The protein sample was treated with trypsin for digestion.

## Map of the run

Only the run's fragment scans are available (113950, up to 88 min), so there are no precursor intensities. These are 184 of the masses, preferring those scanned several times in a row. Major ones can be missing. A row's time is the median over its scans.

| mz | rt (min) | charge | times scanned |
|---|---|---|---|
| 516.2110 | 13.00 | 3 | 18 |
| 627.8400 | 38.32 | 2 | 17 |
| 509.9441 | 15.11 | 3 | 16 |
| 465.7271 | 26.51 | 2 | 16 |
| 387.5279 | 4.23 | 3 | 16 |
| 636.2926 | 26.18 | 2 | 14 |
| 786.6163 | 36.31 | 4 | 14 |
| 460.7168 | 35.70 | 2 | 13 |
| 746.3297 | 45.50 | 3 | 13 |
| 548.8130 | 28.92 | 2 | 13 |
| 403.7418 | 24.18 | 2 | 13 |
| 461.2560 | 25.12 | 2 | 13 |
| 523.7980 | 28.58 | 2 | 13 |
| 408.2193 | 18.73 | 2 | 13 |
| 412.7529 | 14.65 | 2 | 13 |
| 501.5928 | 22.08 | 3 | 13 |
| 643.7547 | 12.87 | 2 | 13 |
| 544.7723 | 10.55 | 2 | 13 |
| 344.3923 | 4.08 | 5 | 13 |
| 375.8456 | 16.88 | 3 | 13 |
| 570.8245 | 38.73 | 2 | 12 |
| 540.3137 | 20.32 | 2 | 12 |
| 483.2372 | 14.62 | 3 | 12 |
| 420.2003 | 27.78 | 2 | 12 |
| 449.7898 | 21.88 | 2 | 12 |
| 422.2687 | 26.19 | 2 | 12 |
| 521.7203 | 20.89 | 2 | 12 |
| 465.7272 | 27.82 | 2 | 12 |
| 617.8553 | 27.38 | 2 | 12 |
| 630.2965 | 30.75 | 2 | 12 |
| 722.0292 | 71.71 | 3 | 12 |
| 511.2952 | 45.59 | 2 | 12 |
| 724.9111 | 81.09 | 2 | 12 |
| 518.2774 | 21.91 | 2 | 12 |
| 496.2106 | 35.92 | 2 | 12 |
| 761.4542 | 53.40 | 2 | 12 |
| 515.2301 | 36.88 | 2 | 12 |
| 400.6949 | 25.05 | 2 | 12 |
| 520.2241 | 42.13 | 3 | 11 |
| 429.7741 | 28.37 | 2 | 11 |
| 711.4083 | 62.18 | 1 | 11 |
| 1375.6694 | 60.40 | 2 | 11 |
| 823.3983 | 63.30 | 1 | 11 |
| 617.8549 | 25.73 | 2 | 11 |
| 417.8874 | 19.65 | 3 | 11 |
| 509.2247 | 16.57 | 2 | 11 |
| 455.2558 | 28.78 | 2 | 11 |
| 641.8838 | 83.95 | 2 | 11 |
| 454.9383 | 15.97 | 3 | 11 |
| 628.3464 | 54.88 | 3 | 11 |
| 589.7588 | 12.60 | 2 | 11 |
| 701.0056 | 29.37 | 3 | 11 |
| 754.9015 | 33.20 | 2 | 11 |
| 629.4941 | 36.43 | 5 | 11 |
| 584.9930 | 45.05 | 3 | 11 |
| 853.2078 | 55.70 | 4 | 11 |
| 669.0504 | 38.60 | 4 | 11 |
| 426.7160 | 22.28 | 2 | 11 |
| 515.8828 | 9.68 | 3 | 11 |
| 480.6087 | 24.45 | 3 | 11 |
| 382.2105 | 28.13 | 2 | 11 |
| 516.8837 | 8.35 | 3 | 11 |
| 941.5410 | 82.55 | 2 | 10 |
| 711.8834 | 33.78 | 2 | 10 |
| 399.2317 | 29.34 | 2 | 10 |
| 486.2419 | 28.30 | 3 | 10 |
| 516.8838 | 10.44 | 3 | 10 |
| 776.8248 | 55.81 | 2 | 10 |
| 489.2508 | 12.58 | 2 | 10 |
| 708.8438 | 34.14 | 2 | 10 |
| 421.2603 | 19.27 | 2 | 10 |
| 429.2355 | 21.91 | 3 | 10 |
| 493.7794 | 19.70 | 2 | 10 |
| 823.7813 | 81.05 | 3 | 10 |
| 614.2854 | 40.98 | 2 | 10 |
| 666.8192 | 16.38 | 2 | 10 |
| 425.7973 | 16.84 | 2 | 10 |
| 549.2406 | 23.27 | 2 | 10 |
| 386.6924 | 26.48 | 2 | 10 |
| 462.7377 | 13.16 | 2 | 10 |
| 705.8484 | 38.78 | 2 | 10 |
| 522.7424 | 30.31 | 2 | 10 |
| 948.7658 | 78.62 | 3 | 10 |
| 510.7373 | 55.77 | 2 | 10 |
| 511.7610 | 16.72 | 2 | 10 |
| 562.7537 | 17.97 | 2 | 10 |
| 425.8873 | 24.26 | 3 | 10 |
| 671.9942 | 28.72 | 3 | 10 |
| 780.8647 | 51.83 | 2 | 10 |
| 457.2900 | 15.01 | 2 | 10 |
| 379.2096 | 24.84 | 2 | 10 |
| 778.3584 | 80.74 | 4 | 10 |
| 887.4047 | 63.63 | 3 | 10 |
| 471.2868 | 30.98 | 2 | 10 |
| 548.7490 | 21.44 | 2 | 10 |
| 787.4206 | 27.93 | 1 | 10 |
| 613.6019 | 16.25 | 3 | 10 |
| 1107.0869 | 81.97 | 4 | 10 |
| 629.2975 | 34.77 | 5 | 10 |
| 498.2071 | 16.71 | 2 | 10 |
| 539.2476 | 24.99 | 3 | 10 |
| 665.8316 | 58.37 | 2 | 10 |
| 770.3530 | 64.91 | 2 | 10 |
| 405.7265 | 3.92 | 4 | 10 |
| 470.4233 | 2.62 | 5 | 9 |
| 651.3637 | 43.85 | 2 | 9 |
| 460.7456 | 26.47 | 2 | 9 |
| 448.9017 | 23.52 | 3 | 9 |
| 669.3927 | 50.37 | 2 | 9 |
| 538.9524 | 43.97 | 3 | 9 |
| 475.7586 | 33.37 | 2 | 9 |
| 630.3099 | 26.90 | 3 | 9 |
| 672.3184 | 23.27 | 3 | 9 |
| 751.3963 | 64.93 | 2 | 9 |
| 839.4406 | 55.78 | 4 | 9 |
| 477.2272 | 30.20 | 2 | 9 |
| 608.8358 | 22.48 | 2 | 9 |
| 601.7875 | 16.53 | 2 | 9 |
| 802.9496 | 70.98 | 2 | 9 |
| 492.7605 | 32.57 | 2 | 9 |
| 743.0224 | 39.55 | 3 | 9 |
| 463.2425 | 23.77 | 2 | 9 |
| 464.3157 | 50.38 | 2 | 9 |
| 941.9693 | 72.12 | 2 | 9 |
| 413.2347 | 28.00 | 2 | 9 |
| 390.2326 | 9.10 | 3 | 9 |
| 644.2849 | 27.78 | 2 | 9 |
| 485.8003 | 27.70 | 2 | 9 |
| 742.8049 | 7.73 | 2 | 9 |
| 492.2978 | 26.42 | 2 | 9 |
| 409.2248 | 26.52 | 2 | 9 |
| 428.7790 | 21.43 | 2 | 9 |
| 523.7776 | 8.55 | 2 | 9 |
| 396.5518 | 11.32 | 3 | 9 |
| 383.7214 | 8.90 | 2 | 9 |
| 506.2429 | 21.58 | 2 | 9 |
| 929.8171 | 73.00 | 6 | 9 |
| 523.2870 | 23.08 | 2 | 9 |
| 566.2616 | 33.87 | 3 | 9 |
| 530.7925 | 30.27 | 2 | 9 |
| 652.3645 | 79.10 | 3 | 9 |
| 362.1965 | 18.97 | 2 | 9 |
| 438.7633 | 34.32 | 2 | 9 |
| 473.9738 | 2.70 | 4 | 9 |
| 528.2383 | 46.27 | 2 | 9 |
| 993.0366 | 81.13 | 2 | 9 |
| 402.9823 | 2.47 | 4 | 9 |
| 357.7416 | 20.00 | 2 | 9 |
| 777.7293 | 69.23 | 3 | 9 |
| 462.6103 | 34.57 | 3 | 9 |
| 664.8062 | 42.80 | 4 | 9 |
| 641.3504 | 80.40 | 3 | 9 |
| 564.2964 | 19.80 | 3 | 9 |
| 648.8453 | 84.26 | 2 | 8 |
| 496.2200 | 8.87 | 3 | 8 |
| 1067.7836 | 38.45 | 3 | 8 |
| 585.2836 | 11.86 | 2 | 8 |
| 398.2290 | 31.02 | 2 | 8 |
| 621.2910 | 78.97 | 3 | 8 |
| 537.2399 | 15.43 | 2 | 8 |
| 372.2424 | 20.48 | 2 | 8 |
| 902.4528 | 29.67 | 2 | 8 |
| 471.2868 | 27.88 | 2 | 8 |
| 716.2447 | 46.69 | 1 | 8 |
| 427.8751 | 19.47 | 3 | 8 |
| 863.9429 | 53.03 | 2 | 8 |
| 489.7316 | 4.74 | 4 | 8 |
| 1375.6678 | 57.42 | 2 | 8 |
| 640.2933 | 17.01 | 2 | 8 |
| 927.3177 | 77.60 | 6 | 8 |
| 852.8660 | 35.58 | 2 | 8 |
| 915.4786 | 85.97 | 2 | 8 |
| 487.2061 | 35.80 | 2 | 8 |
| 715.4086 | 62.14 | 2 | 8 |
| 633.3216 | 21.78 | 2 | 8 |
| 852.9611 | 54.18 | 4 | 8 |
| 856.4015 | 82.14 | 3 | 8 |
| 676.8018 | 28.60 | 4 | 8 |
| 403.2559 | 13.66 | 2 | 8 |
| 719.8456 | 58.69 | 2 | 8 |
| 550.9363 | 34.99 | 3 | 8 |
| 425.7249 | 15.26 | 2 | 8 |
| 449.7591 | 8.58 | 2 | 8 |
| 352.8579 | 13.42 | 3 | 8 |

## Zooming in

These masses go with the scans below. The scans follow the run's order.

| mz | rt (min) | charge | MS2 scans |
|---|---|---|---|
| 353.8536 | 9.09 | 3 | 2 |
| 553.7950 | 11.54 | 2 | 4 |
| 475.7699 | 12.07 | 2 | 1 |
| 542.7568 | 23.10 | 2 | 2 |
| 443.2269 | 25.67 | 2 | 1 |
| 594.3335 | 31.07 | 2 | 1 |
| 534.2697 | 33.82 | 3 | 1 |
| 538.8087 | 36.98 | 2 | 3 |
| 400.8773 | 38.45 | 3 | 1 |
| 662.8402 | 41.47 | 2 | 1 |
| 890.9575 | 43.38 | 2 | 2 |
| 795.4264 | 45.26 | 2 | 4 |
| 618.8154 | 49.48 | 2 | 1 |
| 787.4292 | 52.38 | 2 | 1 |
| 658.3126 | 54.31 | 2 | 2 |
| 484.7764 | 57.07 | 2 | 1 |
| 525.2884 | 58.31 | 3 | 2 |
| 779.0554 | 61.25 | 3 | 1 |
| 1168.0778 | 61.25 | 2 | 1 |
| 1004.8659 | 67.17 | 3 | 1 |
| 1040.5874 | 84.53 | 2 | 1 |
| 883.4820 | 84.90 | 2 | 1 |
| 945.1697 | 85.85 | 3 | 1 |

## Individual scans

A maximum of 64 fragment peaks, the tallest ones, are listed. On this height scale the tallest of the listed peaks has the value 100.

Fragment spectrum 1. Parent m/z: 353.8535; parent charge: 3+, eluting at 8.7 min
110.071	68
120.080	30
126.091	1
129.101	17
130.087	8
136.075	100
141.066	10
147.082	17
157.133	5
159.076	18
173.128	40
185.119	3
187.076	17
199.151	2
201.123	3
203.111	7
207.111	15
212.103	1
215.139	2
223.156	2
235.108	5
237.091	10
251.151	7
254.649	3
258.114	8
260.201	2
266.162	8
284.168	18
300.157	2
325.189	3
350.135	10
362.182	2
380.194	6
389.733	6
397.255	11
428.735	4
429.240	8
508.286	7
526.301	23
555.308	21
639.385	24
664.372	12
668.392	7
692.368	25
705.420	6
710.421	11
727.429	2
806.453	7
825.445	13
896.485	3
Candidate sequences:
  YADALEIHK [0.99]
Fragment matches:
  110.071 immonium H
  129.101 y1-H2O
  130.087 y1-NH3
  136.075 immonium Y
  207.111 a2
  223.156 int(IH-CO)
  235.108 b2
  251.151 int(IH)
  254.649 y4-H2O^2
  266.162 y2-H2O
  300.157 int(DAL)
  350.135 b3
  362.182 int(EIH-H2O)
  380.194 int(EIH)
  397.255 y3
  508.286 y4-H2O
  526.301 y4
  639.385 y5
  710.421 y6
  825.445 y7
  896.485 y8

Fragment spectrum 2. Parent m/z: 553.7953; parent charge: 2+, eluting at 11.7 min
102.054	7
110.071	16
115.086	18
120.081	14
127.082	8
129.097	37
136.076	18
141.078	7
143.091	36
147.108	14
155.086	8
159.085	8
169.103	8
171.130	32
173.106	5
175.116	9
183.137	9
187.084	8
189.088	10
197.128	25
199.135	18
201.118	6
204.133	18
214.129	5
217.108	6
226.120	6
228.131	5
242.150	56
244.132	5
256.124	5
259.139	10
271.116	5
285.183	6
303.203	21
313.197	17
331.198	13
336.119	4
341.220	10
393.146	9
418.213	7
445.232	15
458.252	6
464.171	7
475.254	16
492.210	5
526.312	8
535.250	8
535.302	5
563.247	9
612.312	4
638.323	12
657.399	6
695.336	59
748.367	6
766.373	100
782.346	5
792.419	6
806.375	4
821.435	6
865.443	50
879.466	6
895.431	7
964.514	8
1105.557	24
Candidate sequences:
  AAVVAGYGDVGK [0.99]
Fragment matches:
  115.086 a2
  136.076 immonium Y
  204.133 y2
  242.150 b3
  303.203 y3
  336.119 int(YGD)
  341.220 b4
  475.254 y5
  638.323 y6
  695.336 y7
  748.367 y8-H2O
  766.373 y8
  865.443 y9
  964.514 y10

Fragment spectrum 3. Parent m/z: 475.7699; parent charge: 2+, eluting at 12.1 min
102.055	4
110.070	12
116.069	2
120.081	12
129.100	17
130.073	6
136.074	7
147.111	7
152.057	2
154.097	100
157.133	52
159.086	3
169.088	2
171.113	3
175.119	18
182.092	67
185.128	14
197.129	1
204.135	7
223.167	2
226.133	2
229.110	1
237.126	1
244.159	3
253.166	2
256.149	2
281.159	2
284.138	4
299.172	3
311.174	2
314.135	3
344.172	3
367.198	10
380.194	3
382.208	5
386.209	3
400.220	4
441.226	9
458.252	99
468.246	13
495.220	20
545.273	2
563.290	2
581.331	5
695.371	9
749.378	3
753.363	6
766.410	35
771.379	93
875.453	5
Candidate sequences:
  AIANITYGK [0.99]
Fragment matches:
  136.074 immonium Y
  147.111 y1
  157.133 a2
  185.128 b2
  204.135 y2
  299.172 int(IAN)
  367.198 y3
  400.220 int(ANIT)
  468.246 y4
  581.331 y5
  695.371 y6
  749.378 y7-NH3
  766.410 y7

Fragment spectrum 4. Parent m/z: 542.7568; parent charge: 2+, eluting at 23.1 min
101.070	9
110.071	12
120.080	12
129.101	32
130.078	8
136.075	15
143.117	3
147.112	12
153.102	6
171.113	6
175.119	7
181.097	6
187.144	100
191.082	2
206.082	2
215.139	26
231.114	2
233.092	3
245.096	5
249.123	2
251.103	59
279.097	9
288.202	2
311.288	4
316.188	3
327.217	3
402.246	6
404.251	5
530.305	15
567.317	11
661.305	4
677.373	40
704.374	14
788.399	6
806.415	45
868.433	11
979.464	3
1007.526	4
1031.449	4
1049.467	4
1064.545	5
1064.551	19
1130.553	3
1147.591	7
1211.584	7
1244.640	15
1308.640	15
Candidate sequences:
  DYEFQNIR [0.80]
  DYEFQNLR [0.20]
Fragment matches (best match):
  101.070 immonium Q
  120.080 immonium F
  136.075 immonium Y
  175.119 y1
  251.103 a2
  279.097 b2
  288.202 y2
  402.246 y3
  530.305 y4
  677.373 y5
  788.399 y6-H2O
  806.415 y6
Probably co-isolated: TITPM(+15.99)GGFVHYGSIK (3+), giving y1 147.112, b2 215.139, b3 316.188, y4 404.251, y5 567.317, y6 704.374, y9 1007.526, y10 1064.551, y11 1211.584, y12 1308.640

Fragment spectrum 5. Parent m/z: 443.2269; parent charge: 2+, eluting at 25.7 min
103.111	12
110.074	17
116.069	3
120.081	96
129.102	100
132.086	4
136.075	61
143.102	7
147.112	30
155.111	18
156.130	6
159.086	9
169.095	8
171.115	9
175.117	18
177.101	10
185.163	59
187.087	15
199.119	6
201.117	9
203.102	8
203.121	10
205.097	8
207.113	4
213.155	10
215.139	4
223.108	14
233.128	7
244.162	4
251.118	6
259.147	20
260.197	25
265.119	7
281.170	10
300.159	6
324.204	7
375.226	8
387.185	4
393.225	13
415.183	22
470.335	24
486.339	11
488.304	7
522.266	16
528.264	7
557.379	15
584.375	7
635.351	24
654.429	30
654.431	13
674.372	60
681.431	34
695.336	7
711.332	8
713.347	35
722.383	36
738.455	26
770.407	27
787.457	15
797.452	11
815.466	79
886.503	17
Candidate sequences:
  YSLEAFR [0.98]
Fragment matches:
  120.081 immonium F
  136.075 immonium Y
  175.117 y1
  223.108 a2
  393.225 y3
  522.266 y4
  635.351 y5
  711.332 b6
  722.383 y6

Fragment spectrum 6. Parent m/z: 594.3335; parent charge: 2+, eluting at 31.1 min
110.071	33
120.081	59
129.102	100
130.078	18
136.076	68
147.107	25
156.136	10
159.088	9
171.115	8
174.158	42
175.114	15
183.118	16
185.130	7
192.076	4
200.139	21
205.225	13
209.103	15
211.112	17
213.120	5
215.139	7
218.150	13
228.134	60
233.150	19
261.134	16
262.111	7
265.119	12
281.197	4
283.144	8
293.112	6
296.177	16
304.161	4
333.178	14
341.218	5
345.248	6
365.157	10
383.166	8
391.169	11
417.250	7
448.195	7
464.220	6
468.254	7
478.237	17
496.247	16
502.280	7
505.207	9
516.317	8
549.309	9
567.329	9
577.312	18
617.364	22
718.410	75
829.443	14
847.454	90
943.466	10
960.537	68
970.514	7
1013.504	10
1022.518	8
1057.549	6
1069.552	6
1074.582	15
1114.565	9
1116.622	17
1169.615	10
Candidate sequences:
  LNIETTVIER [0.99]
Fragment matches:
  200.139 a2
  228.134 b2
  304.161 y2
  341.218 b3
  417.250 y3
  516.317 y4
  617.364 y5
  718.410 y6
  829.443 y7-H2O
  847.454 y7
  960.537 y8
  1057.549 y9-NH3
  1074.582 y9

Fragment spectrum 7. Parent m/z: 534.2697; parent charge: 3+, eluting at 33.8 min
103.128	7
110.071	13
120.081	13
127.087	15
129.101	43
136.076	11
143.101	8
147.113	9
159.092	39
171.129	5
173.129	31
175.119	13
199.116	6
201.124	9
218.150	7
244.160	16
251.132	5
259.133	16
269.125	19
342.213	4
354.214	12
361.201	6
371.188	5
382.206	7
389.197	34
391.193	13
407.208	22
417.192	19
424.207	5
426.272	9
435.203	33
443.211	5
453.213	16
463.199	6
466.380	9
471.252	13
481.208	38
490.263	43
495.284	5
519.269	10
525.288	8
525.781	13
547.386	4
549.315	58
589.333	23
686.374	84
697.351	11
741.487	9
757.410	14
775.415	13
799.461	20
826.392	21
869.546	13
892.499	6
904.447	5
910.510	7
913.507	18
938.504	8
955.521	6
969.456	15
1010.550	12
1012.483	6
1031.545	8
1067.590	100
Candidate sequences:
  KNLDPEEWVVSER [0.99]
Fragment matches:
  159.092 immonium W
  175.119 y1
  391.193 y3
  471.252 b4
  490.263 y4
  589.333 y5
  697.351 b6
  757.410 y6-H2O
  775.415 y6
  826.392 b7
  904.447 y7
  1012.483 b8

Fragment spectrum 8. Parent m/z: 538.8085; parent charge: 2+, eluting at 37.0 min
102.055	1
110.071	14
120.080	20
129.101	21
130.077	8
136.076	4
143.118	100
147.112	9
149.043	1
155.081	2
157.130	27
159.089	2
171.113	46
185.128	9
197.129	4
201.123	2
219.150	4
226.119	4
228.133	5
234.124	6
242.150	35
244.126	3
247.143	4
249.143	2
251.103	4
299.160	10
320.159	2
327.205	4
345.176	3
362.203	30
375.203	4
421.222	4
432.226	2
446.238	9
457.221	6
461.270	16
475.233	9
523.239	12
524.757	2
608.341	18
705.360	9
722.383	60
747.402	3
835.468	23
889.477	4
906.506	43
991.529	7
Candidate sequences:
  GIAINFVTNK [0.99]
Fragment matches:
  120.080 immonium F
  129.101 y1-H2O
  143.118 a2
  147.112 y1
  171.113 b2
  185.128 int(IA)
  201.123 int(VT)
  219.150 int(FV-CO)
  228.133 int(IN)
  242.150 b3
  244.126 y2-NH3
  247.143 int(FV)
  345.176 y3-NH3
  362.203 y3
  375.203 int(INF)
  446.238 int(AINF)
  461.270 y4
  608.341 y5
  705.360 y6-NH3
  722.383 y6
  835.468 y7
  889.477 y8-NH3
  906.506 y8

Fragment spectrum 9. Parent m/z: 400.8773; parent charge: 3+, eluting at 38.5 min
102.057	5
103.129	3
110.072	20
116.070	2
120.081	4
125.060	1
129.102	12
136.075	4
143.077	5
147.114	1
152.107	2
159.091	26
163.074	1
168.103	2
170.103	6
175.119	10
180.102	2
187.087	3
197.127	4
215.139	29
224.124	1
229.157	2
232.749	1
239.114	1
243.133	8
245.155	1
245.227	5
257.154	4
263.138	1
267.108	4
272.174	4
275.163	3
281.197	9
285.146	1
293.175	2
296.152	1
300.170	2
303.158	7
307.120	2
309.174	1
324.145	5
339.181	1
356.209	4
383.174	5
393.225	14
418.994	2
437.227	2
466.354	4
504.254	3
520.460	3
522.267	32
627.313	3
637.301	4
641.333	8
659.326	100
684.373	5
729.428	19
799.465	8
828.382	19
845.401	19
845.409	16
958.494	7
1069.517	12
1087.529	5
Candidate sequences:
  LELWHEAFR [0.99]
Fragment matches:
  110.072 immonium H
  120.081 immonium F
  159.091 immonium W
  175.119 y1
  215.139 a2
  239.114 int(HE-CO)
  243.133 b2
  267.108 int(HE)
  272.174 int(LW-CO)
  296.152 int(WH-CO)
  300.170 int(LW)
  324.145 int(WH)
  393.225 y3
  437.227 int(LWH)
  504.254 y4-H2O
  522.267 y4
  659.326 y5
  828.382 y6-NH3
  845.401 y6
  958.494 y7
  1069.517 y8-H2O
  1087.529 y8

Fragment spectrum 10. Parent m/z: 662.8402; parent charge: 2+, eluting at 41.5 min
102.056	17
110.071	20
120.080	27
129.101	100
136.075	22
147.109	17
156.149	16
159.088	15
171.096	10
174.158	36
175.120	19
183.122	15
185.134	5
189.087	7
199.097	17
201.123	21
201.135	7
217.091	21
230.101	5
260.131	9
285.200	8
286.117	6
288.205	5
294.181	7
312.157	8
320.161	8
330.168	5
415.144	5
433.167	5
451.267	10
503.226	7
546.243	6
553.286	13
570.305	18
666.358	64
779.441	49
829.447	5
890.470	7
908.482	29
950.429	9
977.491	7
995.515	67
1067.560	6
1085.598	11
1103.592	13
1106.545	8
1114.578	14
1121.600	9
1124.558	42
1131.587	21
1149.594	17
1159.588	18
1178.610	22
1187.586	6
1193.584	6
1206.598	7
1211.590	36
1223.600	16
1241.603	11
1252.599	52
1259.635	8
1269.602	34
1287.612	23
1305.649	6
Candidate sequences:
  LSESEISQYLR [0.99]
Fragment matches:
  102.056 immonium E
  136.075 immonium Y
  175.120 y1
  201.123 b2
  288.205 y2
  312.157 b3-H2O
  330.168 b3
  451.267 y3
  546.243 b5
  666.358 y5
  779.441 y6
  890.470 y7-H2O
  908.482 y7
  995.515 y8
  1106.545 y9-H2O
  1124.558 y9
  1193.584 y10-H2O
  1211.590 y10

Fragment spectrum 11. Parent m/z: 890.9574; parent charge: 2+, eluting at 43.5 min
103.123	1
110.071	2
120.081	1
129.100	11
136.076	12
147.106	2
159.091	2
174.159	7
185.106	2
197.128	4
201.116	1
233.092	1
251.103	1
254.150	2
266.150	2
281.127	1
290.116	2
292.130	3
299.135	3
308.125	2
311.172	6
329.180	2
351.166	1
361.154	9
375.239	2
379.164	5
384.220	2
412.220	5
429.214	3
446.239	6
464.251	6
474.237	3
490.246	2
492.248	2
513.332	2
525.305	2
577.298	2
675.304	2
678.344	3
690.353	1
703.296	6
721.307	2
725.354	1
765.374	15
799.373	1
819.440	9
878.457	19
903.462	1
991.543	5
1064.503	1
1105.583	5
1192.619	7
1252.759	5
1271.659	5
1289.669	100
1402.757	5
Candidate sequences:
  AGYSLPSNIISTSDVTR [0.99]
Fragment matches:
  136.076 immonium Y
  233.092 int(YS-H2O)
  251.103 int(YS)
  281.127 int(PSN-H2O)
  290.116 int(GYS-H2O)
  292.130 b3
  299.135 int(PSN)
  308.125 int(GYS)
  351.166 a4
  361.154 b4-H2O
  375.239 y3
  379.164 b4
  412.220 int(LPSN)
  464.251 a5
  474.237 b5-H2O
  492.248 b5
  525.305 int(PSNII)
  577.298 y5
  678.344 y6
  765.374 y7
  878.457 y8
  903.462 b9
  991.543 y9
  1105.583 y10
  1192.619 y11
  1271.659 y12-H2O
  1289.669 y12
  1402.757 y13

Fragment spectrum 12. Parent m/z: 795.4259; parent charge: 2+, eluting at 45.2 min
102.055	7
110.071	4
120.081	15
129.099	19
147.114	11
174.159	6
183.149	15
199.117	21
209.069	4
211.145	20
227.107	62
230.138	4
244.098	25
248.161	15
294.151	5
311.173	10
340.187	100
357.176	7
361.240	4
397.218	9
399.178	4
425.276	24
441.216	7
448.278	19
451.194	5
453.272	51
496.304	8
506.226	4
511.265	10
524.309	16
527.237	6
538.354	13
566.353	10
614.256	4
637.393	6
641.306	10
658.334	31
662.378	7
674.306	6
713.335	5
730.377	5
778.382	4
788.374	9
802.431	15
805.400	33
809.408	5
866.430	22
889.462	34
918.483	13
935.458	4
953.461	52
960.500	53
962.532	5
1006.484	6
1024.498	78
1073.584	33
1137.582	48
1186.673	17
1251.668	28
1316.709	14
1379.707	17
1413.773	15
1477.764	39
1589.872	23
Candidate sequences:
  IPELLASGM(+15.99)VDSLTK [0.99]
Fragment matches:
  102.055 immonium E
  147.114 y1
  183.149 a2
  211.145 b2
  248.161 y2
  340.187 b3
  425.276 a4
  448.278 y4
  453.272 b4
  524.309 int(PELLA)
  566.353 b5
  637.393 b6
  662.378 y6
  730.377 y14-NH3^2
  802.431 y8-CH4SO
  809.408 y7
  866.430 y8
  889.462 y9-CH4SO
  935.458 y9-H2O
  953.461 y9
  960.500 y10-CH4SO
  1006.484 y10-H2O
  1024.498 y10
  1073.584 y11-CH4SO
  1137.582 y11
  1186.673 y12-CH4SO
  1379.707 y13

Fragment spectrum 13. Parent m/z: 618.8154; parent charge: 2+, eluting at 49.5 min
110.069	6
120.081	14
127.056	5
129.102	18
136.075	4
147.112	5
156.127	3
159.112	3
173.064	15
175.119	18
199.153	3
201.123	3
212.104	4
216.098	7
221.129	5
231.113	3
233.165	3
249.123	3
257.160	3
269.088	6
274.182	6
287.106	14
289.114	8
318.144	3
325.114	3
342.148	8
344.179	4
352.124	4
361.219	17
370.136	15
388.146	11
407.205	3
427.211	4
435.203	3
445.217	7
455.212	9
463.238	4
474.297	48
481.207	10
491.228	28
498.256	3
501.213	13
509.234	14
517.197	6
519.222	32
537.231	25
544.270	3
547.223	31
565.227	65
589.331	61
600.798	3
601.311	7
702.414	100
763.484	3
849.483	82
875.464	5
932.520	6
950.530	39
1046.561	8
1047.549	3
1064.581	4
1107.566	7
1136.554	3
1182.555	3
Candidate sequences:
  DGNTFLDLSVR [0.99]
Fragment matches:
  120.081 immonium F
  175.119 y1
  201.123 int(LS)
  216.098 int(NT)
  221.129 int(TF-CO)
  231.113 int(TF-H2O)
  249.123 int(TF)
  257.160 y2-NH3
  269.088 b3-H2O
  361.219 y3
  370.136 b4-H2O
  388.146 b4
  589.331 y5
  702.414 y6
  849.483 y7
  932.520 y8-H2O
  950.530 y8
  1046.561 y9-H2O
  1047.549 y9-NH3
  1064.581 y9

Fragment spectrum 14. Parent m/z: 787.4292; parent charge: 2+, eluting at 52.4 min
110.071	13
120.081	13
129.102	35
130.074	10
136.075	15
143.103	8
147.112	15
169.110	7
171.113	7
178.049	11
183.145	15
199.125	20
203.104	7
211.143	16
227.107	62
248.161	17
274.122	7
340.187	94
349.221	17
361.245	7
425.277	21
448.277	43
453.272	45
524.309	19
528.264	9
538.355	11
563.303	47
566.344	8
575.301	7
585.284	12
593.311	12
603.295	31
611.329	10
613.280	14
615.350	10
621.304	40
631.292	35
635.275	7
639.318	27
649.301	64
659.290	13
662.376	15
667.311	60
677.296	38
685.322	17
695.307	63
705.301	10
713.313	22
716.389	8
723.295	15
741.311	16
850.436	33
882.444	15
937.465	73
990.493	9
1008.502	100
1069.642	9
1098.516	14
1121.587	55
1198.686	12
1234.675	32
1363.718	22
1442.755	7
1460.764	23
Compared with scan 12, this peptide measures about 15.99 Da lighter. Shared peaks include that scan's b2, b3, b4, y1, y2, y4 and y6. Shifted by that mass: that scan's y8 to 850.436, y9 to 937.465, y10 to 1008.502, y11 to 1121.587, y13 to 1363.718.
Candidate sequences:
  IPELLASGMVDSLTK [0.99]
Fragment matches:
  129.102 y1-H2O
  147.112 y1
  211.143 b2
  248.161 y2
  340.187 b3
  361.245 y3
  425.277 a4
  448.277 y4
  453.272 b4
  524.309 int(PELLA)
  563.303 y5
  662.376 y6
  850.436 y8
  937.465 y9
  990.493 y10-H2O
  1008.502 y10
  1121.587 y11
  1234.675 y12
  1363.718 y13
  1442.755 y14-H2O
  1460.764 y14

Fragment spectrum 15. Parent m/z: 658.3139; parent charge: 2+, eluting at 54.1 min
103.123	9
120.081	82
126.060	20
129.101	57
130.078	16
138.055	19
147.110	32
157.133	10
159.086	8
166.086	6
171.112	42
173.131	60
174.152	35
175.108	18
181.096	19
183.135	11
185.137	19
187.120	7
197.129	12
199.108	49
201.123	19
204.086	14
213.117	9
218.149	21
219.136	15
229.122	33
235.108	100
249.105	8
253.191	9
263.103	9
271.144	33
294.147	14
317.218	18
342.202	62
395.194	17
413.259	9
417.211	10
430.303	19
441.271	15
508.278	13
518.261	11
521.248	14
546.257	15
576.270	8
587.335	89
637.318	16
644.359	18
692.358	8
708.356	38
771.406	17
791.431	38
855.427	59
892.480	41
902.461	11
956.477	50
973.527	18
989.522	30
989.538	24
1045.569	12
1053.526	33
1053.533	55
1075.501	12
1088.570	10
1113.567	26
Candidate sequences:
  DFPTFAELTM(+15.99)K [0.99]
Fragment matches:
  120.081 immonium F
  129.101 y1-H2O
  235.108 a2
  263.103 b2
  294.147 y2
  395.194 y3
  417.211 int(PTFA)
  508.278 y4
  518.261 y9-H2O^2
  546.257 int(PTFAE)
  637.318 y5
  644.359 y6-CH4SO
  708.356 y6
  791.431 y7-CH4SO
  855.427 y7
  892.480 y8-CH4SO
  956.477 y8
  989.522 y9-CH4SO
  1053.526 y9

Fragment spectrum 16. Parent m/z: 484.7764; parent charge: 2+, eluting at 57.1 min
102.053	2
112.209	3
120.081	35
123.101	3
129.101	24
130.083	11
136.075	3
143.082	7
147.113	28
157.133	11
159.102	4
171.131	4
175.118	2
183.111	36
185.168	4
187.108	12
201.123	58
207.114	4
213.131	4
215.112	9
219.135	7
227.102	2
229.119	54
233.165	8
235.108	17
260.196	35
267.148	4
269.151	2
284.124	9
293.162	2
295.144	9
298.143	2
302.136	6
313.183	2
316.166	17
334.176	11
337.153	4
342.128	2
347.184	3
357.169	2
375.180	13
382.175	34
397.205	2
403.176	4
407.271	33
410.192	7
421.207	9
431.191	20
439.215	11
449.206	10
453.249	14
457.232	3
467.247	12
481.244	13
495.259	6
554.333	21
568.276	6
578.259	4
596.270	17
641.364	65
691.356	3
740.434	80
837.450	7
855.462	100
Candidate sequences:
  LDVSFFIK [0.99]
Fragment matches:
  120.081 immonium F
  129.101 y1-H2O
  147.113 y1
  187.108 int(VS)
  201.123 a2
  207.114 int(SF-CO)
  229.119 b2
  235.108 int(SF)
  260.196 y2
  267.148 int(FF-CO)
  284.124 int(DVS-H2O)
  295.144 int(FF)
  302.136 int(DVS)
  316.166 int(VSF-H2O)
  334.176 int(VSF)
  382.175 int(SFF)
  397.205 b4-H2O
  449.206 int(DVSF)
  481.244 int(VSFF)
  495.259 int(SFFI)
  554.333 y4
  641.364 y5
  740.434 y6
  837.450 y7-H2O
  855.462 y7

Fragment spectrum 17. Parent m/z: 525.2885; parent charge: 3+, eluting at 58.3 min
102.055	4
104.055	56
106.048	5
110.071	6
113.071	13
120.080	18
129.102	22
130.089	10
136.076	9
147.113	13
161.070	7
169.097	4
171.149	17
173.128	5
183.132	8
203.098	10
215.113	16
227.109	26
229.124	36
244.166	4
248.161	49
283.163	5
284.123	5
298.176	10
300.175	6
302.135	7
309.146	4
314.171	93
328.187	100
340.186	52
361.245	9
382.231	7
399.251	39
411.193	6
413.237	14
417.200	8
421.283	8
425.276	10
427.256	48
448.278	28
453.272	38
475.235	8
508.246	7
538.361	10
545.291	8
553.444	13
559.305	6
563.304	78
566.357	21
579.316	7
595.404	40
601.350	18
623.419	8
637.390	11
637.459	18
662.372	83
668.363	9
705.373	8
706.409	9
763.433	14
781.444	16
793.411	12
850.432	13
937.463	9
The same neutral mass as scan 14, at another charge, but 6 min later. Recurring here: scan 14's y1, y2, y3, y4, y5, y6, y8 and y9.
Candidate sequences:
  IPELLASGMVDSLTK [0.99]
Fragment matches:
  102.055 immonium E
  104.055 immonium M
  129.102 y1-H2O
  147.113 y1
  248.161 y2
  284.123 int(VDS-H2O)
  302.135 int(VDS)
  340.186 b3
  361.245 y3
  417.200 int(DSLT)
  425.276 a4
  427.256 int(ELLA)
  448.278 y4
  453.272 b4
  538.361 a5
  545.291 y5-H2O
  563.304 y5
  566.357 b5
  637.390 b6
  662.372 y6
  706.409 b7-H2O
  763.433 b8-H2O
  781.444 b8
  793.411 y7
  850.432 y8
  937.463 y9

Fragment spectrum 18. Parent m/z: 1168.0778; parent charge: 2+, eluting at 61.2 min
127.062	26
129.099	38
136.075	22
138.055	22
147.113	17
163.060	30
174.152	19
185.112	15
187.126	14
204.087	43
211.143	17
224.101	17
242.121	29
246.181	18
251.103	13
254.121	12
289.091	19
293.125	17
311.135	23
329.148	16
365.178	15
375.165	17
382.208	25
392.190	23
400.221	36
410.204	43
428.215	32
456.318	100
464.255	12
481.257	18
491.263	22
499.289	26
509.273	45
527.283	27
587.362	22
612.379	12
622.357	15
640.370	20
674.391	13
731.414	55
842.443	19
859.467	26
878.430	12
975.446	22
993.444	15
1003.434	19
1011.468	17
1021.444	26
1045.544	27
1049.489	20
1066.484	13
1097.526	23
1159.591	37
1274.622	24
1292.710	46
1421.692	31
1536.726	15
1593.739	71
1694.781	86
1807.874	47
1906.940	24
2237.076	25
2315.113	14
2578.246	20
Candidate sequences:
  GPSSVVITGDFDNWQGSMPLVK at M+1 [0.99]
Fragment matches:
  147.113 y1
  211.143 int(PL)
  224.101 b3-H2O
  246.181 y2
  311.135 b4-H2O
  329.148 b4
  400.221 a5
  410.204 b5-H2O
  428.215 b5
  456.318 y4
  499.289 a6
  509.273 b6-H2O
  527.283 b6
  587.362 y5
  622.357 b7-H2O
  640.370 b7
  674.391 y6
  731.414 y7
  842.443 y8-NH3
  859.467 y8
  1045.544 y9
  1159.591 y10
  1274.622 y11
  1421.692 y12
  1536.726 y13
  1593.739 y14
  1694.781 y15
  1807.874 y16
  1906.940 y17

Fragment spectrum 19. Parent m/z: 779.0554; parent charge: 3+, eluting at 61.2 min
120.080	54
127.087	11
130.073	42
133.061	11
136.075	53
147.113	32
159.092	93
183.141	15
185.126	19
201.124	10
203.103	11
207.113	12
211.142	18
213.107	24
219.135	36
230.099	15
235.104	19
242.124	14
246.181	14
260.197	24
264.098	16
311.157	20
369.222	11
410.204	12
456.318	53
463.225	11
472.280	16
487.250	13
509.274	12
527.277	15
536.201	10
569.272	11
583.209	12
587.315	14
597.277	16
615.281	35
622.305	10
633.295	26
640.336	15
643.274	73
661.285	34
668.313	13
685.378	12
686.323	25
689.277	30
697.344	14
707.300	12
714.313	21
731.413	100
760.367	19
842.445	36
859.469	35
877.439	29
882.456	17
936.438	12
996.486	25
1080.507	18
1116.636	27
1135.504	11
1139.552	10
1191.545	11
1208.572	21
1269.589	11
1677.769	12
Candidate sequences:
  GPSSVVITGDFDNWQGSMPLVK at M+1 [0.90]
Fragment matches:
  120.080 immonium F
  127.087 a2
  147.113 y1
  159.092 immonium W
  246.181 y2
  410.204 b5-H2O
  456.318 y4
  509.274 b6-H2O
  527.277 b6
  731.413 y7
  842.445 y8-NH3
  859.469 y8
  1677.769 y15-NH3

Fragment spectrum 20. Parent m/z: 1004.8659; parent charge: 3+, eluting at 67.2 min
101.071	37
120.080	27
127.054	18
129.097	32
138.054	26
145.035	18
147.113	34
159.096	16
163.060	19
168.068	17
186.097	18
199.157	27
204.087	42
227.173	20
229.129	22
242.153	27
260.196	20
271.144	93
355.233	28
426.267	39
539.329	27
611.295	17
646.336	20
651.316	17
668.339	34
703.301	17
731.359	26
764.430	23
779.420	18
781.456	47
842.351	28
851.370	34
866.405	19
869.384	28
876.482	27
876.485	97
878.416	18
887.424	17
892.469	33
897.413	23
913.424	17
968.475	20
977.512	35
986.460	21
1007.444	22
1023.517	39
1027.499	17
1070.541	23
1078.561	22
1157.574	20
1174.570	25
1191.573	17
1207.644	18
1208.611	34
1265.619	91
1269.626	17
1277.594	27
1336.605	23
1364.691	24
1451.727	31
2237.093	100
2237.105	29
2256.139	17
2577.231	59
Candidate sequences:
  LLQALNQPSNQLQLSVGNAMFVQEELK [0.99]
Fragment matches:
  101.071 immonium Q
  120.080 immonium F
  147.113 y1
  227.173 b2
  260.196 y2
  355.233 b3
  426.267 b4
  646.336 y5
  668.339 int(PSNQLQ)
  764.430 b7-NH3
  781.456 b7
  892.469 y7
  1023.517 y8
  1191.573 y10-NH3
  1207.644 b11
  1208.611 y10
  1265.619 y11
  1364.691 y12
  1451.727 y13

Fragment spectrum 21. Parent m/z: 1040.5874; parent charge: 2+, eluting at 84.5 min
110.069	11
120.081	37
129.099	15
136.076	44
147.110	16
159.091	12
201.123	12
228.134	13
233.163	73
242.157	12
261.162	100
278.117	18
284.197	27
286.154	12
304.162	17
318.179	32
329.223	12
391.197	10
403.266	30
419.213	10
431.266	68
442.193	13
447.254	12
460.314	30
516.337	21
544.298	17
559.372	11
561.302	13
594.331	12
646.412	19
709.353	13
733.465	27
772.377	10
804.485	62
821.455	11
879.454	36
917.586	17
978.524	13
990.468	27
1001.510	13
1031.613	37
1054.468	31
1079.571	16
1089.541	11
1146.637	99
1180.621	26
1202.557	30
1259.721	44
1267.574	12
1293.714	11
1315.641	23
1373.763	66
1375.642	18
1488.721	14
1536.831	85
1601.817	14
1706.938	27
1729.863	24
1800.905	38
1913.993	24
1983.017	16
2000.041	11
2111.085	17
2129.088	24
Candidate sequences:
  IFIGIYNIDNIASSVSIIK [0.99]
Fragment matches:
  120.081 immonium F
  136.076 immonium Y
  147.110 y1
  201.123 int(SI)
  228.134 int(NI)
  233.163 a2
  261.162 b2
  284.197 int(IGI)
  318.179 int(FIG)
  391.197 int(IYN)
  431.266 b4
  460.314 y4
  559.372 y5
  646.412 y6
  804.485 y8
  821.455 b7
  1031.613 y10
  1146.637 y11
  1259.721 y12
  1373.763 y13
  1536.831 y14
  1706.938 y16

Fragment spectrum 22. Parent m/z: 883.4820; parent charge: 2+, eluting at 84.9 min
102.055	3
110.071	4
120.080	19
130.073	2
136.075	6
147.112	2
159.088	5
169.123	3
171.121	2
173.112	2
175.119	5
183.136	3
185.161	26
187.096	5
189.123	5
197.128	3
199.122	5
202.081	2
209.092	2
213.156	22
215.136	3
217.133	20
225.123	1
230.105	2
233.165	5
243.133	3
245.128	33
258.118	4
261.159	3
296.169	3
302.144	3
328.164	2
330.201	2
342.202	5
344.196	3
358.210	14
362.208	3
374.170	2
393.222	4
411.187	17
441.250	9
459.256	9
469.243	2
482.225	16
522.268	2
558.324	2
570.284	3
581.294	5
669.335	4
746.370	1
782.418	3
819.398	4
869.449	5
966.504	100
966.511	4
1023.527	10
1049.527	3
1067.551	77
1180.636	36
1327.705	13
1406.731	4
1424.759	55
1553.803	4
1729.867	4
Candidate sequences:
  VLEPFITPSLFEAFR [0.99]
Fragment matches:
  102.055 immonium E
  120.080 immonium F
  175.119 y1
  217.133 int(PF-CO)
  225.123 int(LE-H2O)
  233.165 int(FI-CO)
  243.133 int(LE)
  245.128 int(PF)
  261.159 int(FI)
  342.202 b3
  344.196 int(FIT-H2O)
  358.210 int(PFI)
  362.208 int(FIT)
  374.170 int(EPF)
  393.222 y3
  459.256 int(PFIT)
  522.268 y4
  669.335 y5
  782.418 y6
  869.449 y7
  966.504 y8
  1067.551 y9
  1180.636 y10
  1327.705 y11
  1424.759 y12
  1553.803 y13

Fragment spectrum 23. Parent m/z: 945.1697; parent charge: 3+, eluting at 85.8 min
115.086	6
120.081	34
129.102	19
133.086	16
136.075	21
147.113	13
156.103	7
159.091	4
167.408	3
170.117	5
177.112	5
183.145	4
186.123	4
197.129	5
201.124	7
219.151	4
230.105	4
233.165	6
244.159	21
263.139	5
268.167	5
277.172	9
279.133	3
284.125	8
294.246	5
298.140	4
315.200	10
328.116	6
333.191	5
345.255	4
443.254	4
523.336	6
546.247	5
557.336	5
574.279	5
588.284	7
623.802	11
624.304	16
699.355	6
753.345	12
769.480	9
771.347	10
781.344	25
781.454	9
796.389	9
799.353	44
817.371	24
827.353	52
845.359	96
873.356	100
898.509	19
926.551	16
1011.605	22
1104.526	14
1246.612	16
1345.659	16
Candidate sequences:
  FLDDGKDEALAAVFESLIELVELAPK at M+1 [0.90]
Fragment matches:
  120.081 immonium F
  129.102 y1-H2O
  147.113 y1
  233.165 a2
  315.200 y3
  557.336 y5
  588.284 b11^2
  623.802 b12^2
  624.304 b12^2 isotope
  769.480 y7
  898.509 y8
  1011.605 y9
  1104.526 b10
  1246.612 b12
  1345.659 b13

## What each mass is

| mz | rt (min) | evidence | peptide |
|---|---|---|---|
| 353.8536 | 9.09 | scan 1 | YADALEIHK |
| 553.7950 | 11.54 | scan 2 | AAVVAGYGDVGK |
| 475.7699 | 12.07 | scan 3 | AIANITYGK |
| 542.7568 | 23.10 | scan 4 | DYEFQNIR (I or L uncertain) |
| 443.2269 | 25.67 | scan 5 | YSLEAFR |
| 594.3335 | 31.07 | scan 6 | LNIETTVIER |
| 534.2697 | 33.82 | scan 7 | KNLDPEEWVVSER |
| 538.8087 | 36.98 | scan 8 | GIAINFVTNK |
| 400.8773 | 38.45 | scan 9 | LELWHEAFR |
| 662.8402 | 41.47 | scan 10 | LSESEISQYLR |
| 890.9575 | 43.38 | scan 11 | AGYSLPSNIISTSDVTR |
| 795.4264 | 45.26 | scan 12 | IPELLASGM(+15.99)VDSLTK |
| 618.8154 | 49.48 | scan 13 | DGNTFLDLSVR |
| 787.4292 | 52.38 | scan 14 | IPELLASGMVDSLTK |
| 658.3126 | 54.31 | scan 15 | DFPTFAELTM(+15.99)K |
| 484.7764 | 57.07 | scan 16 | LDVSFFIK |
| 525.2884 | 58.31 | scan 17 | IPELLASGMVDSLTK |
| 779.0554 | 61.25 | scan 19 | GPSSVVITGDFDNWQGSMPLVK at M+1 |
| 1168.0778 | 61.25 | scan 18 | GPSSVVITGDFDNWQGSMPLVK at M+1 |
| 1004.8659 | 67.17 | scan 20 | LLQALNQPSNQLQLSVGNAMFVQEELK |
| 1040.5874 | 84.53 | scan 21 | IFIGIYNIDNIASSVSIIK |
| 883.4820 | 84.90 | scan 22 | VLEPFITPSLFEAFR |
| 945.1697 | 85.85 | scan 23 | FLDDGKDEALAAVFESLIELVELAPK at M+1 |